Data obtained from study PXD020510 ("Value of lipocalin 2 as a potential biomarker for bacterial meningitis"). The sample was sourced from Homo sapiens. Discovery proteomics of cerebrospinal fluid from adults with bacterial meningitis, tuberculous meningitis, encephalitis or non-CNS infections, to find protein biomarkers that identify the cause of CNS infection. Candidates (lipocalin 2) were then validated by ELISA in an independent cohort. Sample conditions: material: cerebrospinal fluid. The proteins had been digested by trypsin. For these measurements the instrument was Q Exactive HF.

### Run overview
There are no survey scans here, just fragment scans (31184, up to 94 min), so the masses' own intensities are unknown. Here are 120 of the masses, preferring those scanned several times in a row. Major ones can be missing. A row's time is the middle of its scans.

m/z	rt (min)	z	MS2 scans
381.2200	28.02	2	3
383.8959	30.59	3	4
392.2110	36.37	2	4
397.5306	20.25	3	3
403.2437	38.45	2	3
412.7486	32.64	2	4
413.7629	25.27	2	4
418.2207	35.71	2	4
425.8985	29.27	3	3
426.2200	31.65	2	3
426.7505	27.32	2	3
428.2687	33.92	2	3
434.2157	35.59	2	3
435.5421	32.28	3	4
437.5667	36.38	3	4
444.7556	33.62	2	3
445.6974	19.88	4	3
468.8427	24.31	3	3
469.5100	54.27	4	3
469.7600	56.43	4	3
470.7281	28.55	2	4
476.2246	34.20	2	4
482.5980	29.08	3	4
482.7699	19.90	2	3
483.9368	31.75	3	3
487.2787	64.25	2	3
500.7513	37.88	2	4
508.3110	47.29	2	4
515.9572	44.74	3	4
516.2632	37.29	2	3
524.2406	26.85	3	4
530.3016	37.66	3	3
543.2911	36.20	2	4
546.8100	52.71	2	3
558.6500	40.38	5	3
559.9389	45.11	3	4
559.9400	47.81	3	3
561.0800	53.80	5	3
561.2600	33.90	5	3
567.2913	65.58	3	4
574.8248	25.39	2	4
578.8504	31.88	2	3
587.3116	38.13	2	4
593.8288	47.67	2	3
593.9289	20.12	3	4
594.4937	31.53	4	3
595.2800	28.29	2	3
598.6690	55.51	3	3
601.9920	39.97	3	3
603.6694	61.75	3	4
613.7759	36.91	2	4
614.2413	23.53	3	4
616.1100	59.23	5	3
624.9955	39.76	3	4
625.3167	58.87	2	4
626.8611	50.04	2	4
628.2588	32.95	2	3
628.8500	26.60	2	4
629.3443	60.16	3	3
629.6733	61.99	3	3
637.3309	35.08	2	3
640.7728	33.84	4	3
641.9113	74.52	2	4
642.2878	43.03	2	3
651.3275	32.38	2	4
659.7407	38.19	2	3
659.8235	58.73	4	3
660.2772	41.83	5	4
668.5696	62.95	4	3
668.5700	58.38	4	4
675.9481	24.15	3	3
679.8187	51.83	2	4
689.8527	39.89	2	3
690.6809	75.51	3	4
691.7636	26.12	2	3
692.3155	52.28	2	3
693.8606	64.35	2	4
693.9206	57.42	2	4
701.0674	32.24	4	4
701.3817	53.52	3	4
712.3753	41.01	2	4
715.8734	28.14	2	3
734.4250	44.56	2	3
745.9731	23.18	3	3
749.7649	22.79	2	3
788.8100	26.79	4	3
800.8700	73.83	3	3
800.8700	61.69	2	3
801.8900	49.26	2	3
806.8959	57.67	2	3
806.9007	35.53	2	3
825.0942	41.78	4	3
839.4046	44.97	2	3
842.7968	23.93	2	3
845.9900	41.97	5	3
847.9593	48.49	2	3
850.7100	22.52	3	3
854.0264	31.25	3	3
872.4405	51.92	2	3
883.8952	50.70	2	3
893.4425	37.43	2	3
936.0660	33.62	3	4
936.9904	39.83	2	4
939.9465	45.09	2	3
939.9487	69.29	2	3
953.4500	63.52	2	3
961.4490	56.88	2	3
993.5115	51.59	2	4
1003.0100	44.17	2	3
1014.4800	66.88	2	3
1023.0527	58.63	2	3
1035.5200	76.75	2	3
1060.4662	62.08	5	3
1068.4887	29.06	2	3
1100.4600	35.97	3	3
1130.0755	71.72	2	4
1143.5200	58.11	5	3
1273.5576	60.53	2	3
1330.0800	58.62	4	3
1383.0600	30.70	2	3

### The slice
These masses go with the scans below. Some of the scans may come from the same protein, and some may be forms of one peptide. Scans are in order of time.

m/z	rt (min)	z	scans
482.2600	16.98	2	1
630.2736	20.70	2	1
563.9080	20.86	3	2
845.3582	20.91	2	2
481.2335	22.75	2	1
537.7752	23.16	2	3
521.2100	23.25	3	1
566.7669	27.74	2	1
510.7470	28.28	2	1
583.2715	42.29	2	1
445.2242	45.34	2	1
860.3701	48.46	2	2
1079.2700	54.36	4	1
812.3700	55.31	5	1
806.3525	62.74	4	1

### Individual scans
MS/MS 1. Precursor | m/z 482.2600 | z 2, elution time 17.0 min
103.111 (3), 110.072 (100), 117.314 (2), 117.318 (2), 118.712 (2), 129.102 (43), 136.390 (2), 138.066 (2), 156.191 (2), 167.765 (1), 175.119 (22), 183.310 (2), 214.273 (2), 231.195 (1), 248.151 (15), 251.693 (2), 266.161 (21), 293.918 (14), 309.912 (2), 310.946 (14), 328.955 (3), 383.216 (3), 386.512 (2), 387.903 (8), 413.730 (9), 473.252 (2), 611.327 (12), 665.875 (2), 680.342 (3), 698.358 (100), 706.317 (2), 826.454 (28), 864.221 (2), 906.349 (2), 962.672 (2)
Peak assignments:
175.119 → y1
383.216 → y3
611.327 → y5
698.358 → y6
826.454 → y7
413.730 → y7++
266.161 → b2
680.342 → y6-H2O
248.151 → b2-H2O
473.252 → prec-H2O++
110.072 → imm(H)
Top candidate: HKSEVAHR
Confidence: high

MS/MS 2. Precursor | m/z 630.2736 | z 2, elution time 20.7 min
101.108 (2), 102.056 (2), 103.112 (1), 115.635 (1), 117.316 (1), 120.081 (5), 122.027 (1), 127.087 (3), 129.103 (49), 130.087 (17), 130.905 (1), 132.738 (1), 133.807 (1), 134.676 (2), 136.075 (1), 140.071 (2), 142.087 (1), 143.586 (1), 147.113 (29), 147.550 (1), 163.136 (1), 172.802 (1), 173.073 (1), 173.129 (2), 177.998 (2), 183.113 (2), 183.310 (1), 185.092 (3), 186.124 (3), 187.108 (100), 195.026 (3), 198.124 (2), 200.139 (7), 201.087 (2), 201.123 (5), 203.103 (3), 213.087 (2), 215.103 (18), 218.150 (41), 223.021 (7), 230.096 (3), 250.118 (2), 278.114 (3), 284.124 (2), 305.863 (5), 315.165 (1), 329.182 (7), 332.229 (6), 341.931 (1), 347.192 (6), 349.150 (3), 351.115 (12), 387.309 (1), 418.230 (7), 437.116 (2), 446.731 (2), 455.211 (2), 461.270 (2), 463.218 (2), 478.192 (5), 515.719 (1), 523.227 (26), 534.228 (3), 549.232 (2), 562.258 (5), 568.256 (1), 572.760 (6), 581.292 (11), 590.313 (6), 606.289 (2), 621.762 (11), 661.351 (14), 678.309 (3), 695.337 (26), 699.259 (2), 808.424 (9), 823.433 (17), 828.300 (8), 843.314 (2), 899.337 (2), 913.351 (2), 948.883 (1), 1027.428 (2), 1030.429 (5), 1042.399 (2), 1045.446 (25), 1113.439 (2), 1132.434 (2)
Peak assignments:
147.113 → y1
218.150 → y2
347.192 → y3
418.230 → y4
581.292 → y5
695.337 → y6
823.433 → y7
1045.446 → y8
523.227 → y8++
572.760 → y9++
215.103 → b2
437.116 → b3
913.351 → b7
1042.399 → b8
1113.439 → b9
129.103 → y1-H2O
130.087 → y1-NH3
200.139 → y2-H2O
201.123 → y2-NH3
329.182 → y3-H2O
678.309 → y6-NH3
1027.428 → y8-H2O
187.108 → a2
621.762 → prec-NH3++
201.087 → internal AE
250.118 → internal NY-CO
278.114 → internal NY
349.150 → internal NYA
351.115 → internal C[+119.0041]K
478.192 → internal NYAE
101.108 → imm(K)
102.056 → imm(E)
136.075 → imm(Y)
Top candidate: DVC[+119.0041]KNYAEAK
Confidence: low

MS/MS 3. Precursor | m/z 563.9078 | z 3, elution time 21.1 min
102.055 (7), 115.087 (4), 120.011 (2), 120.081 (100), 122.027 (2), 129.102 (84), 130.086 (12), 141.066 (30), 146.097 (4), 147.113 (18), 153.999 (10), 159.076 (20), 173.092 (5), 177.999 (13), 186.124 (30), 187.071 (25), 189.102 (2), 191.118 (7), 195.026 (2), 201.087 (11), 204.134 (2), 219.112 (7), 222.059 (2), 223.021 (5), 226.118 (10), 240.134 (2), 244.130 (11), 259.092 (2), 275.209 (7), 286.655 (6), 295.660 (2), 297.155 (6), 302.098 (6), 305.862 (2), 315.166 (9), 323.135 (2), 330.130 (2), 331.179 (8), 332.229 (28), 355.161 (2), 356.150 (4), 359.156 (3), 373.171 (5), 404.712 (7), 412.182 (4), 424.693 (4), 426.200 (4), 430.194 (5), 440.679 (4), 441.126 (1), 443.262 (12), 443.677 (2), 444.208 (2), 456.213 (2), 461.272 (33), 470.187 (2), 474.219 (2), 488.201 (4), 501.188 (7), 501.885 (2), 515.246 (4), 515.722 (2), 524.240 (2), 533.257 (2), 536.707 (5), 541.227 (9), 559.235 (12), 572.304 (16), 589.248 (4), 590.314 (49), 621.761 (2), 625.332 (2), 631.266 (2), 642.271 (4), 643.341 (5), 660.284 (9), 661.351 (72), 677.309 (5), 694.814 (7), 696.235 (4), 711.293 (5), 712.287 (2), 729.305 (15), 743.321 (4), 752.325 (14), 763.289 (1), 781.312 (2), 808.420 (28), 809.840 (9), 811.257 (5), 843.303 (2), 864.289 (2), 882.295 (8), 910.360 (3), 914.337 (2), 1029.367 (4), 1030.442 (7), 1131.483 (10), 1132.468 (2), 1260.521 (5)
Peak assignments:
147.113 → y1
275.209 → y2
332.229 → y3
461.272 → y4
590.314 → y5
295.660 → y5++
661.351 → y6
331.179 → y6++
808.420 → y7
404.712 → y7++
1030.442 → y8
515.722 → y8++
1131.483 → y9
1260.521 → y10
694.814 → y11++
752.325 → y12++
501.885 → y12+++
809.840 → y13++
187.071 → b2
302.098 → b3
430.194 → b4
559.235 → b5
660.284 → b6
882.295 → b7
1029.367 → b8
129.102 → y1-H2O
130.086 → y1-NH3
443.262 → y4-H2O
572.304 → y5-H2O
286.655 → y5-H2O++
643.341 → y6-H2O
621.761 → y10-H2O++
743.321 → y12-H2O++
412.182 → b4-H2O
541.227 → b5-H2O
642.271 → b6-H2O
864.289 → b7-H2O
159.076 → a2
173.092 → internal AE-CO
186.124 → internal GK
191.118 → internal FA-CO
201.087 → internal AE
219.112 → internal FA
244.130 → internal DK
259.092 → internal EE
297.155 → internal EGK-H2O
315.166 → internal EGK
330.130 → internal AEE
355.161 → internal DKE-H2O
359.156 → internal DDK
373.171 → internal DKE
441.126 → internal C[+119.0041]FA
444.208 → internal EEGK
474.219 → internal DKET
488.201 → internal DDKE
102.055 → imm(E)
120.081 → imm(F)
Top candidate: ADDKETC[+119.0041]FAEEGKK
Confidence: low

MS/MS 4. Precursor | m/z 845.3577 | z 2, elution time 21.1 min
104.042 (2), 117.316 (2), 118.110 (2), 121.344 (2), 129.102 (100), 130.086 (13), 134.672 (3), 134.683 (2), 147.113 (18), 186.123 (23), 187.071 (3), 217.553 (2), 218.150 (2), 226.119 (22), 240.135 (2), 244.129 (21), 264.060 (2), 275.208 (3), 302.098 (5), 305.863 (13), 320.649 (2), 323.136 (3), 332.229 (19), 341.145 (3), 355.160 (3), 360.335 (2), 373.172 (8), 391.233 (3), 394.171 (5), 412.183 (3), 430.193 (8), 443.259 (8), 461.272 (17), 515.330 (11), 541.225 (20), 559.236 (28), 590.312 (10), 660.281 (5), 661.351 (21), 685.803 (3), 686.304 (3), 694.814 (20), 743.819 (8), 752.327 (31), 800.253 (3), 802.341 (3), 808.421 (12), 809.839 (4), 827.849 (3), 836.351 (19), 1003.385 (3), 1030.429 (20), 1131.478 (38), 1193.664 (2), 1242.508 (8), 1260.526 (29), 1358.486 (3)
Peak assignments:
147.113 → y1
275.208 → y2
332.229 → y3
461.272 → y4
590.312 → y5
661.351 → y6
808.421 → y7
1030.429 → y8
1131.478 → y9
1260.526 → y10
694.814 → y11++
752.327 → y12++
809.839 → y13++
187.071 → b2
302.098 → b3
430.193 → b4
559.236 → b5
660.281 → b6
1358.486 → b11
129.102 → y1-H2O
130.086 → y1-NH3
443.259 → y4-H2O
1242.508 → y10-H2O
685.803 → y11-H2O++
686.304 → y11-NH3++
743.819 → y12-NH3++
412.183 → b4-H2O
541.225 → b5-H2O
836.351 → prec-H2O++
186.123 → internal GK
244.129 → internal DK
355.160 → internal DKE-H2O
373.172 → internal DKE
Top candidate: ADDKETC[+119.0041]FAEEGKK
Confidence: low

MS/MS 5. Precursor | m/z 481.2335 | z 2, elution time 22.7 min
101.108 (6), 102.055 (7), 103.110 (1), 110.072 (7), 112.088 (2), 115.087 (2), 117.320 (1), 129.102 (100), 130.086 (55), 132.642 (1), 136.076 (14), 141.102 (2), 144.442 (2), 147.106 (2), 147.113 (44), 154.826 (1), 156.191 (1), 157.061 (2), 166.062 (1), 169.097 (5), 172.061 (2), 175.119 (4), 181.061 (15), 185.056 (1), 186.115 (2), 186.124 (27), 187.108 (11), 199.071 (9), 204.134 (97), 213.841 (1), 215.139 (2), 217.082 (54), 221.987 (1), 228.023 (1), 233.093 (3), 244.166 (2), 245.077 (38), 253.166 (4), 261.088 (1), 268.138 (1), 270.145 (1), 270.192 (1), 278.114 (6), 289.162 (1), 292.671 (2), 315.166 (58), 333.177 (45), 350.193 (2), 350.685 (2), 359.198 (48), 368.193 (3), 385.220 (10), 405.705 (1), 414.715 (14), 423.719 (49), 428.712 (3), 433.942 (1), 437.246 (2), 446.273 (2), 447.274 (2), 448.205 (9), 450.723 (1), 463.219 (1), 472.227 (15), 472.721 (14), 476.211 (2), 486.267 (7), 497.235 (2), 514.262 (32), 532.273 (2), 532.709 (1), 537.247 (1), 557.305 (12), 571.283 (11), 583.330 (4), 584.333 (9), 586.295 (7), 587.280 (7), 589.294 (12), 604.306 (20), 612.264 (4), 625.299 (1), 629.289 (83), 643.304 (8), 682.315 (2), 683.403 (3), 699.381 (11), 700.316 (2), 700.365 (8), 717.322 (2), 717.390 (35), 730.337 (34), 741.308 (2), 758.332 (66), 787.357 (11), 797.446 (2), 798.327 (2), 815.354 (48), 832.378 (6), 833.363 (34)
Peak assignments:
147.113 → y1
204.134 → y2
333.177 → y3
448.205 → y4
604.306 → y5
717.390 → y6
359.198 → y6++
423.719 → y7++
245.077 → b2
514.262 → b4
629.289 → b5
758.332 → b6
815.354 → b7
129.102 → y1-H2O
130.086 → y1-NH3
186.124 → y2-H2O
187.108 → y2-NH3
315.166 → y3-H2O
586.295 → y5-H2O
587.280 → y5-NH3
699.381 → y6-H2O
700.365 → y6-NH3
350.193 → y6-H2O++
350.685 → y6-NH3++
414.715 → y7-H2O++
497.235 → b4-NH3
612.264 → b5-NH3
741.308 → b6-NH3
798.327 → b7-NH3
217.082 → a2
486.267 → a4
730.337 → a6
787.357 → a7
472.227 → prec-H2O++
472.721 → prec-NH3++
270.192 → internal LR
385.220 → internal LRD
101.108 → imm(K)
102.055 → imm(E)
112.088 → imm(R-NH3)
Top candidate: DELRDEGK
Confidence: high

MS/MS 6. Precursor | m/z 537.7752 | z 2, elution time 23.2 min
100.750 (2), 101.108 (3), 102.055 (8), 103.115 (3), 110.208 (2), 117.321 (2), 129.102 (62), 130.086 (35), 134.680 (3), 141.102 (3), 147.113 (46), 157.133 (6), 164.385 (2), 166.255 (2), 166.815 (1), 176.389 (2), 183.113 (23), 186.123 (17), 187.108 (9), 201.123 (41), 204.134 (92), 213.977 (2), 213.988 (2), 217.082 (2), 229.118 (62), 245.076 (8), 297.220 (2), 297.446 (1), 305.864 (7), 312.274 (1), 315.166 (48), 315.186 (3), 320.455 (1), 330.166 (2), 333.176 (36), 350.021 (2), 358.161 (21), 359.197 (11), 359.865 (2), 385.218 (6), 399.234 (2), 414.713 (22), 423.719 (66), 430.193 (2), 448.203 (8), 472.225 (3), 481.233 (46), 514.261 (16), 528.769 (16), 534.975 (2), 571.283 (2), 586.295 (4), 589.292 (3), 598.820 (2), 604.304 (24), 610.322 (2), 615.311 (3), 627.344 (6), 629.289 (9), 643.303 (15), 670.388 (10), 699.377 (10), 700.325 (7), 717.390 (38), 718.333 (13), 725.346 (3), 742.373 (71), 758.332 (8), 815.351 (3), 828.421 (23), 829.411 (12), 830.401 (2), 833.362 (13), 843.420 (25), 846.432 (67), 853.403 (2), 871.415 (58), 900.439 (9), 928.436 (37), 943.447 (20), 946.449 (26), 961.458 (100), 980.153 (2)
Against scan 5, the neutral mass is about 113.08 Da heavier. The peaks in common include scan 5's y1, y2, y3, y4, y5, y6, y6++ and y7++. Shifted by that mass: scan 5's b2 to 358.161 (b3 here), b4 to 627.344 (b5 here), b5 to 742.373 (b6 here), b6 to 871.415 (b7 here), b7 to 928.436 (b8 here).
Peak assignments:
147.113 → y1
204.134 → y2
333.176 → y3
448.203 → y4
604.304 → y5
717.390 → y6
359.197 → y6++
846.432 → y7
423.719 → y7++
961.458 → y8
481.233 → y8++
229.118 → b2
358.161 → b3
627.344 → b5
742.373 → b6
871.415 → b7
928.436 → b8
129.102 → y1-H2O
130.086 → y1-NH3
186.123 → y2-H2O
187.108 → y2-NH3
315.166 → y3-H2O
430.193 → y4-H2O
586.295 → y5-H2O
699.377 → y6-H2O
828.421 → y7-H2O
829.411 → y7-NH3
414.713 → y7-H2O++
943.447 → y8-H2O
472.225 → y8-H2O++
610.322 → b5-NH3
725.346 → b6-NH3
853.403 → b7-H2O
201.123 → a2
330.166 → a3
843.420 → a7
900.439 → a8
528.769 → prec-H2O++
217.082 → internal DE-CO
245.076 → internal DE
385.218 → internal LRD
399.234 → internal ELR
514.261 → internal DELR
101.108 → imm(K)
102.055 → imm(E)
Top candidate: LDELRDEGK
Confidence: high

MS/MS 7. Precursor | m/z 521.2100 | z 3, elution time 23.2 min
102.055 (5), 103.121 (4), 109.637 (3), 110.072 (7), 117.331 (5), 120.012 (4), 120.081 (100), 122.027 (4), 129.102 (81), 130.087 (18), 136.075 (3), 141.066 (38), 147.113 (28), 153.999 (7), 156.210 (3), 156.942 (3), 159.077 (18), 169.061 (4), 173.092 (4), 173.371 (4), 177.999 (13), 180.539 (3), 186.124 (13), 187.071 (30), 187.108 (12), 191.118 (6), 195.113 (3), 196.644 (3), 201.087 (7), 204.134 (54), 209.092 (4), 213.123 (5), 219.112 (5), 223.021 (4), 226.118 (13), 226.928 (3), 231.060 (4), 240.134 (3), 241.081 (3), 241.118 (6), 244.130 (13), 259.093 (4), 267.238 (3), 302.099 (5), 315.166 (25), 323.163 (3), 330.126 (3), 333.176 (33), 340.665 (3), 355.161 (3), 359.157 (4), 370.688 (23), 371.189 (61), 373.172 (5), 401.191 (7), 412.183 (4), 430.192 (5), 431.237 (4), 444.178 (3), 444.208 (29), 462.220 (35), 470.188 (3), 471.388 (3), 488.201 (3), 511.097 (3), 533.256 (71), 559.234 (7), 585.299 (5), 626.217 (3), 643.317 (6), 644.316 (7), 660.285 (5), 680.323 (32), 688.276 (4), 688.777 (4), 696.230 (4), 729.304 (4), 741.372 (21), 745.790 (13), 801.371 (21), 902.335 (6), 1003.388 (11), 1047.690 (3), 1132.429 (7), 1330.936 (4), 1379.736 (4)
Peak assignments:
147.113 → y1
204.134 → y2
333.176 → y3
462.220 → y4
533.256 → y5
680.323 → y6
340.665 → y6++
902.335 → y7
1003.388 → y8
1132.429 → y9
688.276 → y11++
745.790 → y12++
187.071 → b2
302.099 → b3
430.192 → b4
559.234 → b5
660.285 → b6
129.102 → y1-H2O
130.087 → y1-NH3
186.124 → y2-H2O
187.108 → y2-NH3
315.166 → y3-H2O
444.208 → y4-H2O
169.061 → b2-H2O
412.183 → b4-H2O
159.077 → a2
173.092 → internal AE-CO
191.118 → internal FA-CO
201.087 → internal AE
219.112 → internal FA
231.060 → internal DD
241.081 → internal EE-H2O
244.130 → internal DK
259.093 → internal EE
330.126 → internal AEE
355.161 → internal DKE-H2O
359.157 → internal DDK
373.172 → internal DKE
488.201 → internal DDKE
102.055 → imm(E)
120.081 → imm(F)
688.777 → y11++ isotope
Top candidate: ADDKETC[+119.0041]FAEEGK
Confidence: low

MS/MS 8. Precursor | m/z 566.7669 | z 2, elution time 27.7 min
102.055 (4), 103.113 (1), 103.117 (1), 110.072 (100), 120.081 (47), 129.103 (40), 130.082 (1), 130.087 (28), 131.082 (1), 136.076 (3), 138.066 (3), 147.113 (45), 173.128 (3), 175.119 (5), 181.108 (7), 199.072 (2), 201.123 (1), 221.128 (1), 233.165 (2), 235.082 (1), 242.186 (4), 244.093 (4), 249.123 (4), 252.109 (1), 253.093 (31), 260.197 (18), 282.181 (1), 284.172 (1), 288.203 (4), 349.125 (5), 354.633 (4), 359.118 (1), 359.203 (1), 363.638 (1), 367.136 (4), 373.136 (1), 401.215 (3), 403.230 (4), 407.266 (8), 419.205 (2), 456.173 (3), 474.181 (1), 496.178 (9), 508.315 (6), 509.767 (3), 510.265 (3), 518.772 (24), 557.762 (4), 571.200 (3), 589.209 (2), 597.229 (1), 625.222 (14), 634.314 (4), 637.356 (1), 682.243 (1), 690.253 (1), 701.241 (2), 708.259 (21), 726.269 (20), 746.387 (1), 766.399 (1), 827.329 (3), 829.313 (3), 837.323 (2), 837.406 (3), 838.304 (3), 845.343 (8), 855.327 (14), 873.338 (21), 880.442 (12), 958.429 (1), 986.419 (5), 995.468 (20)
Peak assignments:
147.113 → y1
260.197 → y2
407.266 → y3
508.315 → y4
637.356 → y5
766.399 → y6
880.442 → y7
995.468 → y8
253.093 → b2
367.136 → b3
496.178 → b4
625.222 → b5
726.269 → b6
363.638 → b6++
873.338 → b7
986.419 → b8
129.103 → y1-H2O
130.087 → y1-NH3
242.186 → y2-H2O
235.082 → b2-H2O
349.125 → b3-H2O
708.259 → b6-H2O
354.633 → b6-H2O++
855.327 → b7-H2O
597.229 → a5
845.343 → a7
958.429 → a8
557.762 → prec-H2O++
221.128 → internal TF-CO
244.093 → internal NE
249.123 → internal TF
359.118 → internal DNE
373.136 → internal NEE
474.181 → internal NEET
102.055 → imm(E)
110.072 → imm(H)
120.081 → imm(F)
Top candidate: HDNEETFLK
Confidence: high

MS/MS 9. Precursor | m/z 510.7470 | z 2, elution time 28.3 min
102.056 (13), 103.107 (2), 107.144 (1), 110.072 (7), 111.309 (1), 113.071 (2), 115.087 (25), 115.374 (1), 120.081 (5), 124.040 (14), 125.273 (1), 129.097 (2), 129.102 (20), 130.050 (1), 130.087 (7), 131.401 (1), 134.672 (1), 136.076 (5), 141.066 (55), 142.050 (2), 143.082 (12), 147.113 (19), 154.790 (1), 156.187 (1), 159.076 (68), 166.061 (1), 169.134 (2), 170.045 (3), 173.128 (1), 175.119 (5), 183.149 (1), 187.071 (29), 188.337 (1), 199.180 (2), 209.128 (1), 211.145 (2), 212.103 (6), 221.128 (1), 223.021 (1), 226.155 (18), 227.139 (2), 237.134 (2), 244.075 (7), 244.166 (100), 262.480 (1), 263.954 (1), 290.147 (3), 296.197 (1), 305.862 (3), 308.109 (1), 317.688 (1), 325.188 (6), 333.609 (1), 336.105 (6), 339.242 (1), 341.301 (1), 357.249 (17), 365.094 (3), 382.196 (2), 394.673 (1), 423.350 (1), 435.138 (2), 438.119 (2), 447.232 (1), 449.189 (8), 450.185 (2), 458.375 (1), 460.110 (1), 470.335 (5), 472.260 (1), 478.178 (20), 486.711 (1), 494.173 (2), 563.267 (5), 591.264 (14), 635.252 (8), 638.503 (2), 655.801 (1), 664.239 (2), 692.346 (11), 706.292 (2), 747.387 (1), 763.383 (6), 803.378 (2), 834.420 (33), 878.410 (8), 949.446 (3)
Peak assignments:
147.113 → y1
244.166 → y2
357.249 → y3
470.335 → y4
878.410 → y5
949.446 → y6
143.082 → b2
664.239 → b4
129.102 → y1-H2O
130.087 → y1-NH3
226.155 → y2-H2O
227.139 → y2-NH3
339.242 → y3-H2O
115.087 → a2
635.252 → internal C[+305.0682]LL
706.292 → internal AC[+305.0682]LL
Top candidate: AAC[+305.0682]LLPK
Confidence: low

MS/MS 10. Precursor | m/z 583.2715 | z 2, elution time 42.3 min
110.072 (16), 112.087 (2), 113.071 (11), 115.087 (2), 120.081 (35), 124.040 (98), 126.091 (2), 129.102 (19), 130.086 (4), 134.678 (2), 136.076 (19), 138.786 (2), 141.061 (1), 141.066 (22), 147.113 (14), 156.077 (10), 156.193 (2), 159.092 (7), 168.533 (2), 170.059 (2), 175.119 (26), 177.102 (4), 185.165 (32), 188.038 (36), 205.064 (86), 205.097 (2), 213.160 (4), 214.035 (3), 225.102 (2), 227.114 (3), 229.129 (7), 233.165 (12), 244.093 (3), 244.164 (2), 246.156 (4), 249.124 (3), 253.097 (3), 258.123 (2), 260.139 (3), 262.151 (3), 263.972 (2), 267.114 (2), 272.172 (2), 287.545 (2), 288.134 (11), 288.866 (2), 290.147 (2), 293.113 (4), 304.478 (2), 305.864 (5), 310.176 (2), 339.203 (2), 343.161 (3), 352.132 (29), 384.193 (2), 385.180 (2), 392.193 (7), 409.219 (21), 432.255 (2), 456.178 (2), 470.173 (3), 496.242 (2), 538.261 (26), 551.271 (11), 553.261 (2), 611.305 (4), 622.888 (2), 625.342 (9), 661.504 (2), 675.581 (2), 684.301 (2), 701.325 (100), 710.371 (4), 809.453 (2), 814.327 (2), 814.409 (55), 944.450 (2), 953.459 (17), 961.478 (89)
Peak assignments:
175.119 → y1
246.156 → y2
409.219 → y3
538.261 → y4
701.325 → y5
814.409 → y6
961.478 → y7
205.064 → b2
352.132 → b3
229.129 → y2-NH3
392.193 → y3-NH3
684.301 → y5-NH3
944.450 → y7-NH3
141.066 → b2-CH4SO
288.134 → b3-CH4SO
551.271 → prec-CH4SO++
293.113 → internal YE
456.178 → internal YEY
553.261 → internal FLYE
112.087 → imm(R-NH3)
120.081 → imm(F)
136.076 → imm(Y)
Top candidate: GM(+15.99)FLYEYAR
Confidence: high

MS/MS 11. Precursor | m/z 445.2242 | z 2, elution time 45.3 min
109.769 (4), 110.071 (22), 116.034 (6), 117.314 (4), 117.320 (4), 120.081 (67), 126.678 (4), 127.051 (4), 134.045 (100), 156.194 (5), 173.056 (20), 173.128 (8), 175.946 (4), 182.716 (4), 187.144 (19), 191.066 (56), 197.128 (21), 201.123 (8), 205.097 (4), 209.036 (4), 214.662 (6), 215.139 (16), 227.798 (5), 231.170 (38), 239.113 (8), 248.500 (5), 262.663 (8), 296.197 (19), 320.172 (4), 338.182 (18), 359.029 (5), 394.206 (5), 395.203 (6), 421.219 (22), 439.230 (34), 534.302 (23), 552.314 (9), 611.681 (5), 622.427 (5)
Peak assignments:
134.045 → y1
191.066 → y2
201.123 → b2
338.182 → b3
439.230 → b4
552.314 → b5
116.034 → y1-H2O
173.056 → y2-H2O
320.172 → b3-H2O
421.219 → b4-H2O
534.302 → b5-H2O
173.128 → a2
187.144 → internal TL-CO
197.128 → internal TL-H2O
205.097 → internal FG
215.139 → internal TL
239.113 → internal HT
110.071 → imm(H)
120.081 → imm(F)
Top candidate: SLHTLFGD
Confidence: high

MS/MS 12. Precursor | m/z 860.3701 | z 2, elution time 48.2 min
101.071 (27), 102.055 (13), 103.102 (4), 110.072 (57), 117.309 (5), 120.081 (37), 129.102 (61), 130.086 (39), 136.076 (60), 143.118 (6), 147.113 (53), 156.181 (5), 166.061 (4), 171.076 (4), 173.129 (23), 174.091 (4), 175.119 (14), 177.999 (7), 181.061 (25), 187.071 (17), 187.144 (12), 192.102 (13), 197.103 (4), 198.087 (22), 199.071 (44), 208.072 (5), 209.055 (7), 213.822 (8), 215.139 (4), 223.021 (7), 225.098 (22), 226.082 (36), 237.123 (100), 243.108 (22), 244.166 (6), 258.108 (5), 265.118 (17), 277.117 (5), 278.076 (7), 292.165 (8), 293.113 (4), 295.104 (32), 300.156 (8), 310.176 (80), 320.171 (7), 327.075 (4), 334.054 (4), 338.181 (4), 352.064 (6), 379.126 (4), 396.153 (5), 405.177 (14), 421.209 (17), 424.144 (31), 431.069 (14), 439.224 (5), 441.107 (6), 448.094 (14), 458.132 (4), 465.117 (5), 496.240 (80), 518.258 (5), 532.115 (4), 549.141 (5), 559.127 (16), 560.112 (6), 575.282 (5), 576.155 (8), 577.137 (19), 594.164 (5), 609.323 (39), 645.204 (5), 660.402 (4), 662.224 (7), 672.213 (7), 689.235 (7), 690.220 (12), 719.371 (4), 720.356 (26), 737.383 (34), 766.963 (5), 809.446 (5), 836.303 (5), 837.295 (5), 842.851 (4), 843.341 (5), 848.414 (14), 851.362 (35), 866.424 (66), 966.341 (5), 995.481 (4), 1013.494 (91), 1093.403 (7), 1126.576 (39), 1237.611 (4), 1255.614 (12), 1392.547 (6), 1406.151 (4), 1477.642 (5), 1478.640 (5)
Peak assignments:
147.113 → y1
310.176 → y2
496.240 → y4
609.323 → y5
737.383 → y6
866.424 → y7
1013.494 → y8
1126.576 → y9
1255.614 → y10
1477.642 → y11
243.108 → b2
465.117 → b3
594.164 → b4
129.102 → y1-H2O
130.086 → y1-NH3
292.165 → y2-H2O
421.209 → y3-H2O
719.371 → y6-H2O
720.356 → y6-NH3
848.414 → y7-H2O
995.481 → y8-H2O
1237.611 → y10-H2O
225.098 → b2-H2O
226.082 → b2-NH3
448.094 → b3-NH3
576.155 → b4-H2O
577.137 → b4-NH3
689.235 → b5-H2O
690.220 → b5-NH3
836.303 → b6-H2O
837.295 → b6-NH3
966.341 → b7-NH3
1093.403 → b8-H2O
1392.547 → b11-H2O
101.071 → a1
851.362 → prec-H2O++
187.071 → internal GE
258.108 → internal EQ
265.118 → internal EY-CO
277.117 → internal FE
293.113 → internal EY
300.156 → internal LGE
334.054 → internal C[+119.0041]E-H2O
352.064 → internal C[+119.0041]E
405.177 → internal FEQ
518.258 → internal LFEQ
102.055 → imm(E)
120.081 → imm(F)
136.076 → imm(Y)
1478.640 → y11 isotope
Top candidate: QNC[+119.0041]ELFEQLGEYK
Confidence: low

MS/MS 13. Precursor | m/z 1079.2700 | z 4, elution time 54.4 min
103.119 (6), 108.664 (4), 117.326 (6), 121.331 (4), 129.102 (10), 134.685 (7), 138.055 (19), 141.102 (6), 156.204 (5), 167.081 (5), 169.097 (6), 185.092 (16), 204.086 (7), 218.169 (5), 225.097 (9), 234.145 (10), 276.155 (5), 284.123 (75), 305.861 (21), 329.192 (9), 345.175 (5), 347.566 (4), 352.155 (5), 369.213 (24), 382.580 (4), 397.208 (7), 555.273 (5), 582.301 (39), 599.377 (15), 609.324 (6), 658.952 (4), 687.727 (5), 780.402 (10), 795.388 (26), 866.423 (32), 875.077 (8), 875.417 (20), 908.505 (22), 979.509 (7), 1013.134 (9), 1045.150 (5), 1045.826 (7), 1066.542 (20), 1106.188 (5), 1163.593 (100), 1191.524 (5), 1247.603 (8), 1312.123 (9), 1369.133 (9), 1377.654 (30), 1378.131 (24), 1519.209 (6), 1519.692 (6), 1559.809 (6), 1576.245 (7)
Peak assignments:
234.145 → y2
609.324 → y5
795.388 → y7
866.423 → y8
979.509 → y9
1066.542 → y10
1163.593 → y11
582.301 → y11++
1559.809 → y15
780.402 → y15++
875.417 → b23+++
1378.131 → b24++
1519.692 → b27++
1576.245 → b28++
129.102 → y1-H2O
345.175 → y3-H2O
1369.133 → b24-H2O++
141.102 → internal PA-CO
167.081 → internal PS-H2O
169.097 → internal PA
185.092 → internal PS
225.097 → internal SH
284.123 → internal PAD
369.213 → internal PSLA
397.208 → internal PADL
Top candidate: LKECCEKPLLEKSHCIAEVEN[-17.0265]DEMPADLPSLAADFVESK
Confidence: very low

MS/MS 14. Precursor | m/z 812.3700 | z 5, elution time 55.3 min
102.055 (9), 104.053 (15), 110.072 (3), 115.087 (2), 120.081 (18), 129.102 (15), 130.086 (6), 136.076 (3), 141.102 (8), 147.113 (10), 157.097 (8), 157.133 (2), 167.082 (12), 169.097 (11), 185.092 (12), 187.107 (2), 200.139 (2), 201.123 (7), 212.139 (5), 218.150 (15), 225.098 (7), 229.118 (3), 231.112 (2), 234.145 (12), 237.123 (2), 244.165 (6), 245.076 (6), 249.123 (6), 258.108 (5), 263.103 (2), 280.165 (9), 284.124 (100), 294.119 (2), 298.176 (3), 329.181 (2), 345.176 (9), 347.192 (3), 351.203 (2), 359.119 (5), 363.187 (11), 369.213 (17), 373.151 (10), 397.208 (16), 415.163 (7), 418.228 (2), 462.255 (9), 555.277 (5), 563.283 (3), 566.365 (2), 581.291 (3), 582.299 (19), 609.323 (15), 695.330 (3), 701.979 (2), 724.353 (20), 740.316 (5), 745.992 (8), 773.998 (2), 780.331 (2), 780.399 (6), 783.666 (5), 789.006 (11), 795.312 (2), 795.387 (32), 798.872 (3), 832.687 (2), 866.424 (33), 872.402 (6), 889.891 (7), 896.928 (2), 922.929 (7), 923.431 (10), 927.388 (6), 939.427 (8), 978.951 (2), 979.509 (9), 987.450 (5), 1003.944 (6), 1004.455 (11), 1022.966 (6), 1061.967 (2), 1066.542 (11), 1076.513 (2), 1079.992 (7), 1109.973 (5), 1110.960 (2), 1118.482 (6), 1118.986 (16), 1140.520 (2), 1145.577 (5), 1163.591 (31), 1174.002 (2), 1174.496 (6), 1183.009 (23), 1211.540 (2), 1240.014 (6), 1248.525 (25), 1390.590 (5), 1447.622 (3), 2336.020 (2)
Peak assignments:
147.113 → y1
218.150 → y2
347.192 → y3
418.228 → y4
581.291 → y5
695.330 → y6
1140.520 → y10
923.431 → y16++
225.098 → b2
129.102 → y1-H2O
130.086 → y1-NH3
200.139 → y2-H2O
201.123 → y2-NH3
329.181 → y3-H2O
563.283 → y5-H2O
102.055 → imm(E)
104.053 → imm(M)
110.072 → imm(H)
120.081 → imm(F)
136.076 → imm(Y)
582.299 → y5 isotope
Top candidate: SHCIAEVEN[+0.9840]DEM[+15.9949]PADLPSLAADFVESKDVCKNYAEAK selected as M+2
Confidence: low
Not ruled out: SHCIAEVENDEM[+15.9949]PADLPSLAADFVESKDVCKNYAEAK selected as M+3 (very low)
Deamidation and a 13C precursor both add about 1 Da.

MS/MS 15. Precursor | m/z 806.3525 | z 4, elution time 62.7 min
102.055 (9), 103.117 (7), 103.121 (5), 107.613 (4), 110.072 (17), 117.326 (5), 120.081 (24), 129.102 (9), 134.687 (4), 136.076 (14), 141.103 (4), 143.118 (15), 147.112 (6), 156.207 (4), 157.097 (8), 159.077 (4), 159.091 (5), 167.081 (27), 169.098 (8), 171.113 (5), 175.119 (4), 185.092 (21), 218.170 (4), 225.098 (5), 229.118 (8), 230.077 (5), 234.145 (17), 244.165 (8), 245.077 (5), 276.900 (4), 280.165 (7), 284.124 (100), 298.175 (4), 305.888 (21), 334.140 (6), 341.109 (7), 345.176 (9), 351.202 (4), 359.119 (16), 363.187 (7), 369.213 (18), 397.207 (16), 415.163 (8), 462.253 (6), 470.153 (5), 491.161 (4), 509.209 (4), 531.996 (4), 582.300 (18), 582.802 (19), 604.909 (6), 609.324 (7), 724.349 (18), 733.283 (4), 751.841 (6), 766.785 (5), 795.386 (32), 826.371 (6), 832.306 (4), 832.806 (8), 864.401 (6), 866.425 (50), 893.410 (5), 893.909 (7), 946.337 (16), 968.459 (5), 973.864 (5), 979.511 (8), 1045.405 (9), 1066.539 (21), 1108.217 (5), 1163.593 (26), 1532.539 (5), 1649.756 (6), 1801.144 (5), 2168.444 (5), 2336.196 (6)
Peak assignments:
147.112 → y1
234.145 → y2
363.187 → y3
462.253 → y4
609.324 → y5
724.349 → y6
795.386 → y7
866.425 → y8
979.511 → y9
1066.539 → y10
1163.593 → y11
582.300 → y11++
225.098 → b2
946.337 → b6
1045.405 → b7
766.785 → b11++
832.306 → b12++
973.864 → b15++
129.102 → y1-H2O
345.176 → y3-H2O
280.165 → internal LPS-H2O
284.124 → internal PAD
298.175 → internal LPS
334.140 → internal ADF
341.109 → internal END-H2O
359.119 → internal END
369.213 → internal PSLA
397.207 → internal PADL
415.163 → internal MPAD
102.055 → imm(E)
110.072 → imm(H)
120.081 → imm(F)
582.802 → y11++ isotope
832.806 → b12++ isotope
Top candidate: SHC[+305.0682]IAEVENDEMPADLPSLAADFVESK
Confidence: very low

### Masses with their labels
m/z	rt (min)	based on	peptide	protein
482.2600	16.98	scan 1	HKSEVAHR	ALB
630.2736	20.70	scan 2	DVC[+119.0041]KNYAEAK (only a guess)	ALB, if the peptide is right
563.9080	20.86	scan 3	ADDKETC[+119.0041]FAEEGKK (only a guess)	ALB, if the peptide is right
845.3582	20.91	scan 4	ADDKETC[+119.0041]FAEEGKK (only a guess)	ALB, if the peptide is right
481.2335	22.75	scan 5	DELRDEGK	ALB
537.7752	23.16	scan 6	LDELRDEGK	ALB
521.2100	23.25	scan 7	ADDKETC[+119.0041]FAEEGK (only a guess)	ALB, if the peptide is right
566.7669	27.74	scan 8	HDNEETFLK	ALB
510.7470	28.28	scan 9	AAC[+305.0682]LLPK (only a guess)	ALB, if the peptide is right
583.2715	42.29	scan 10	GM(+15.99)FLYEYAR	ALB
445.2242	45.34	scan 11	SLHTLFGD	ALB
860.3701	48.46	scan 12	QNC[+119.0041]ELFEQLGEYK (only a guess)	ALB, if the peptide is right
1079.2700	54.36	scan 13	LKECCEKPLLEKSHCIAEVEN[-17.0265]DEMPADLPSLAADFVESK (only a guess)	ALB, if the peptide is right
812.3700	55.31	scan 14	SHCIAEVEN[+0.9840]DEM[+15.9949]PADLPSLAADFVESKDVCKNYAEAK selected as M+2 (uncertain)	ALB
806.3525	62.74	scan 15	SHC[+305.0682]IAEVENDEMPADLPSLAADFVESK (only a guess)	ALB, if the peptide is right

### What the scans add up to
- Scans 1, 5, 6, 8, 10, 11 and 14: 7 peptides of Albumin (ALB, P02768). These scans cover residues 27-34, 89-96, 152-160, 206-214, 311-347 and 352-360 of its 609 residues. Scans 2, 3, 4, 7, 9, 12, 13 and 15 may belong here too.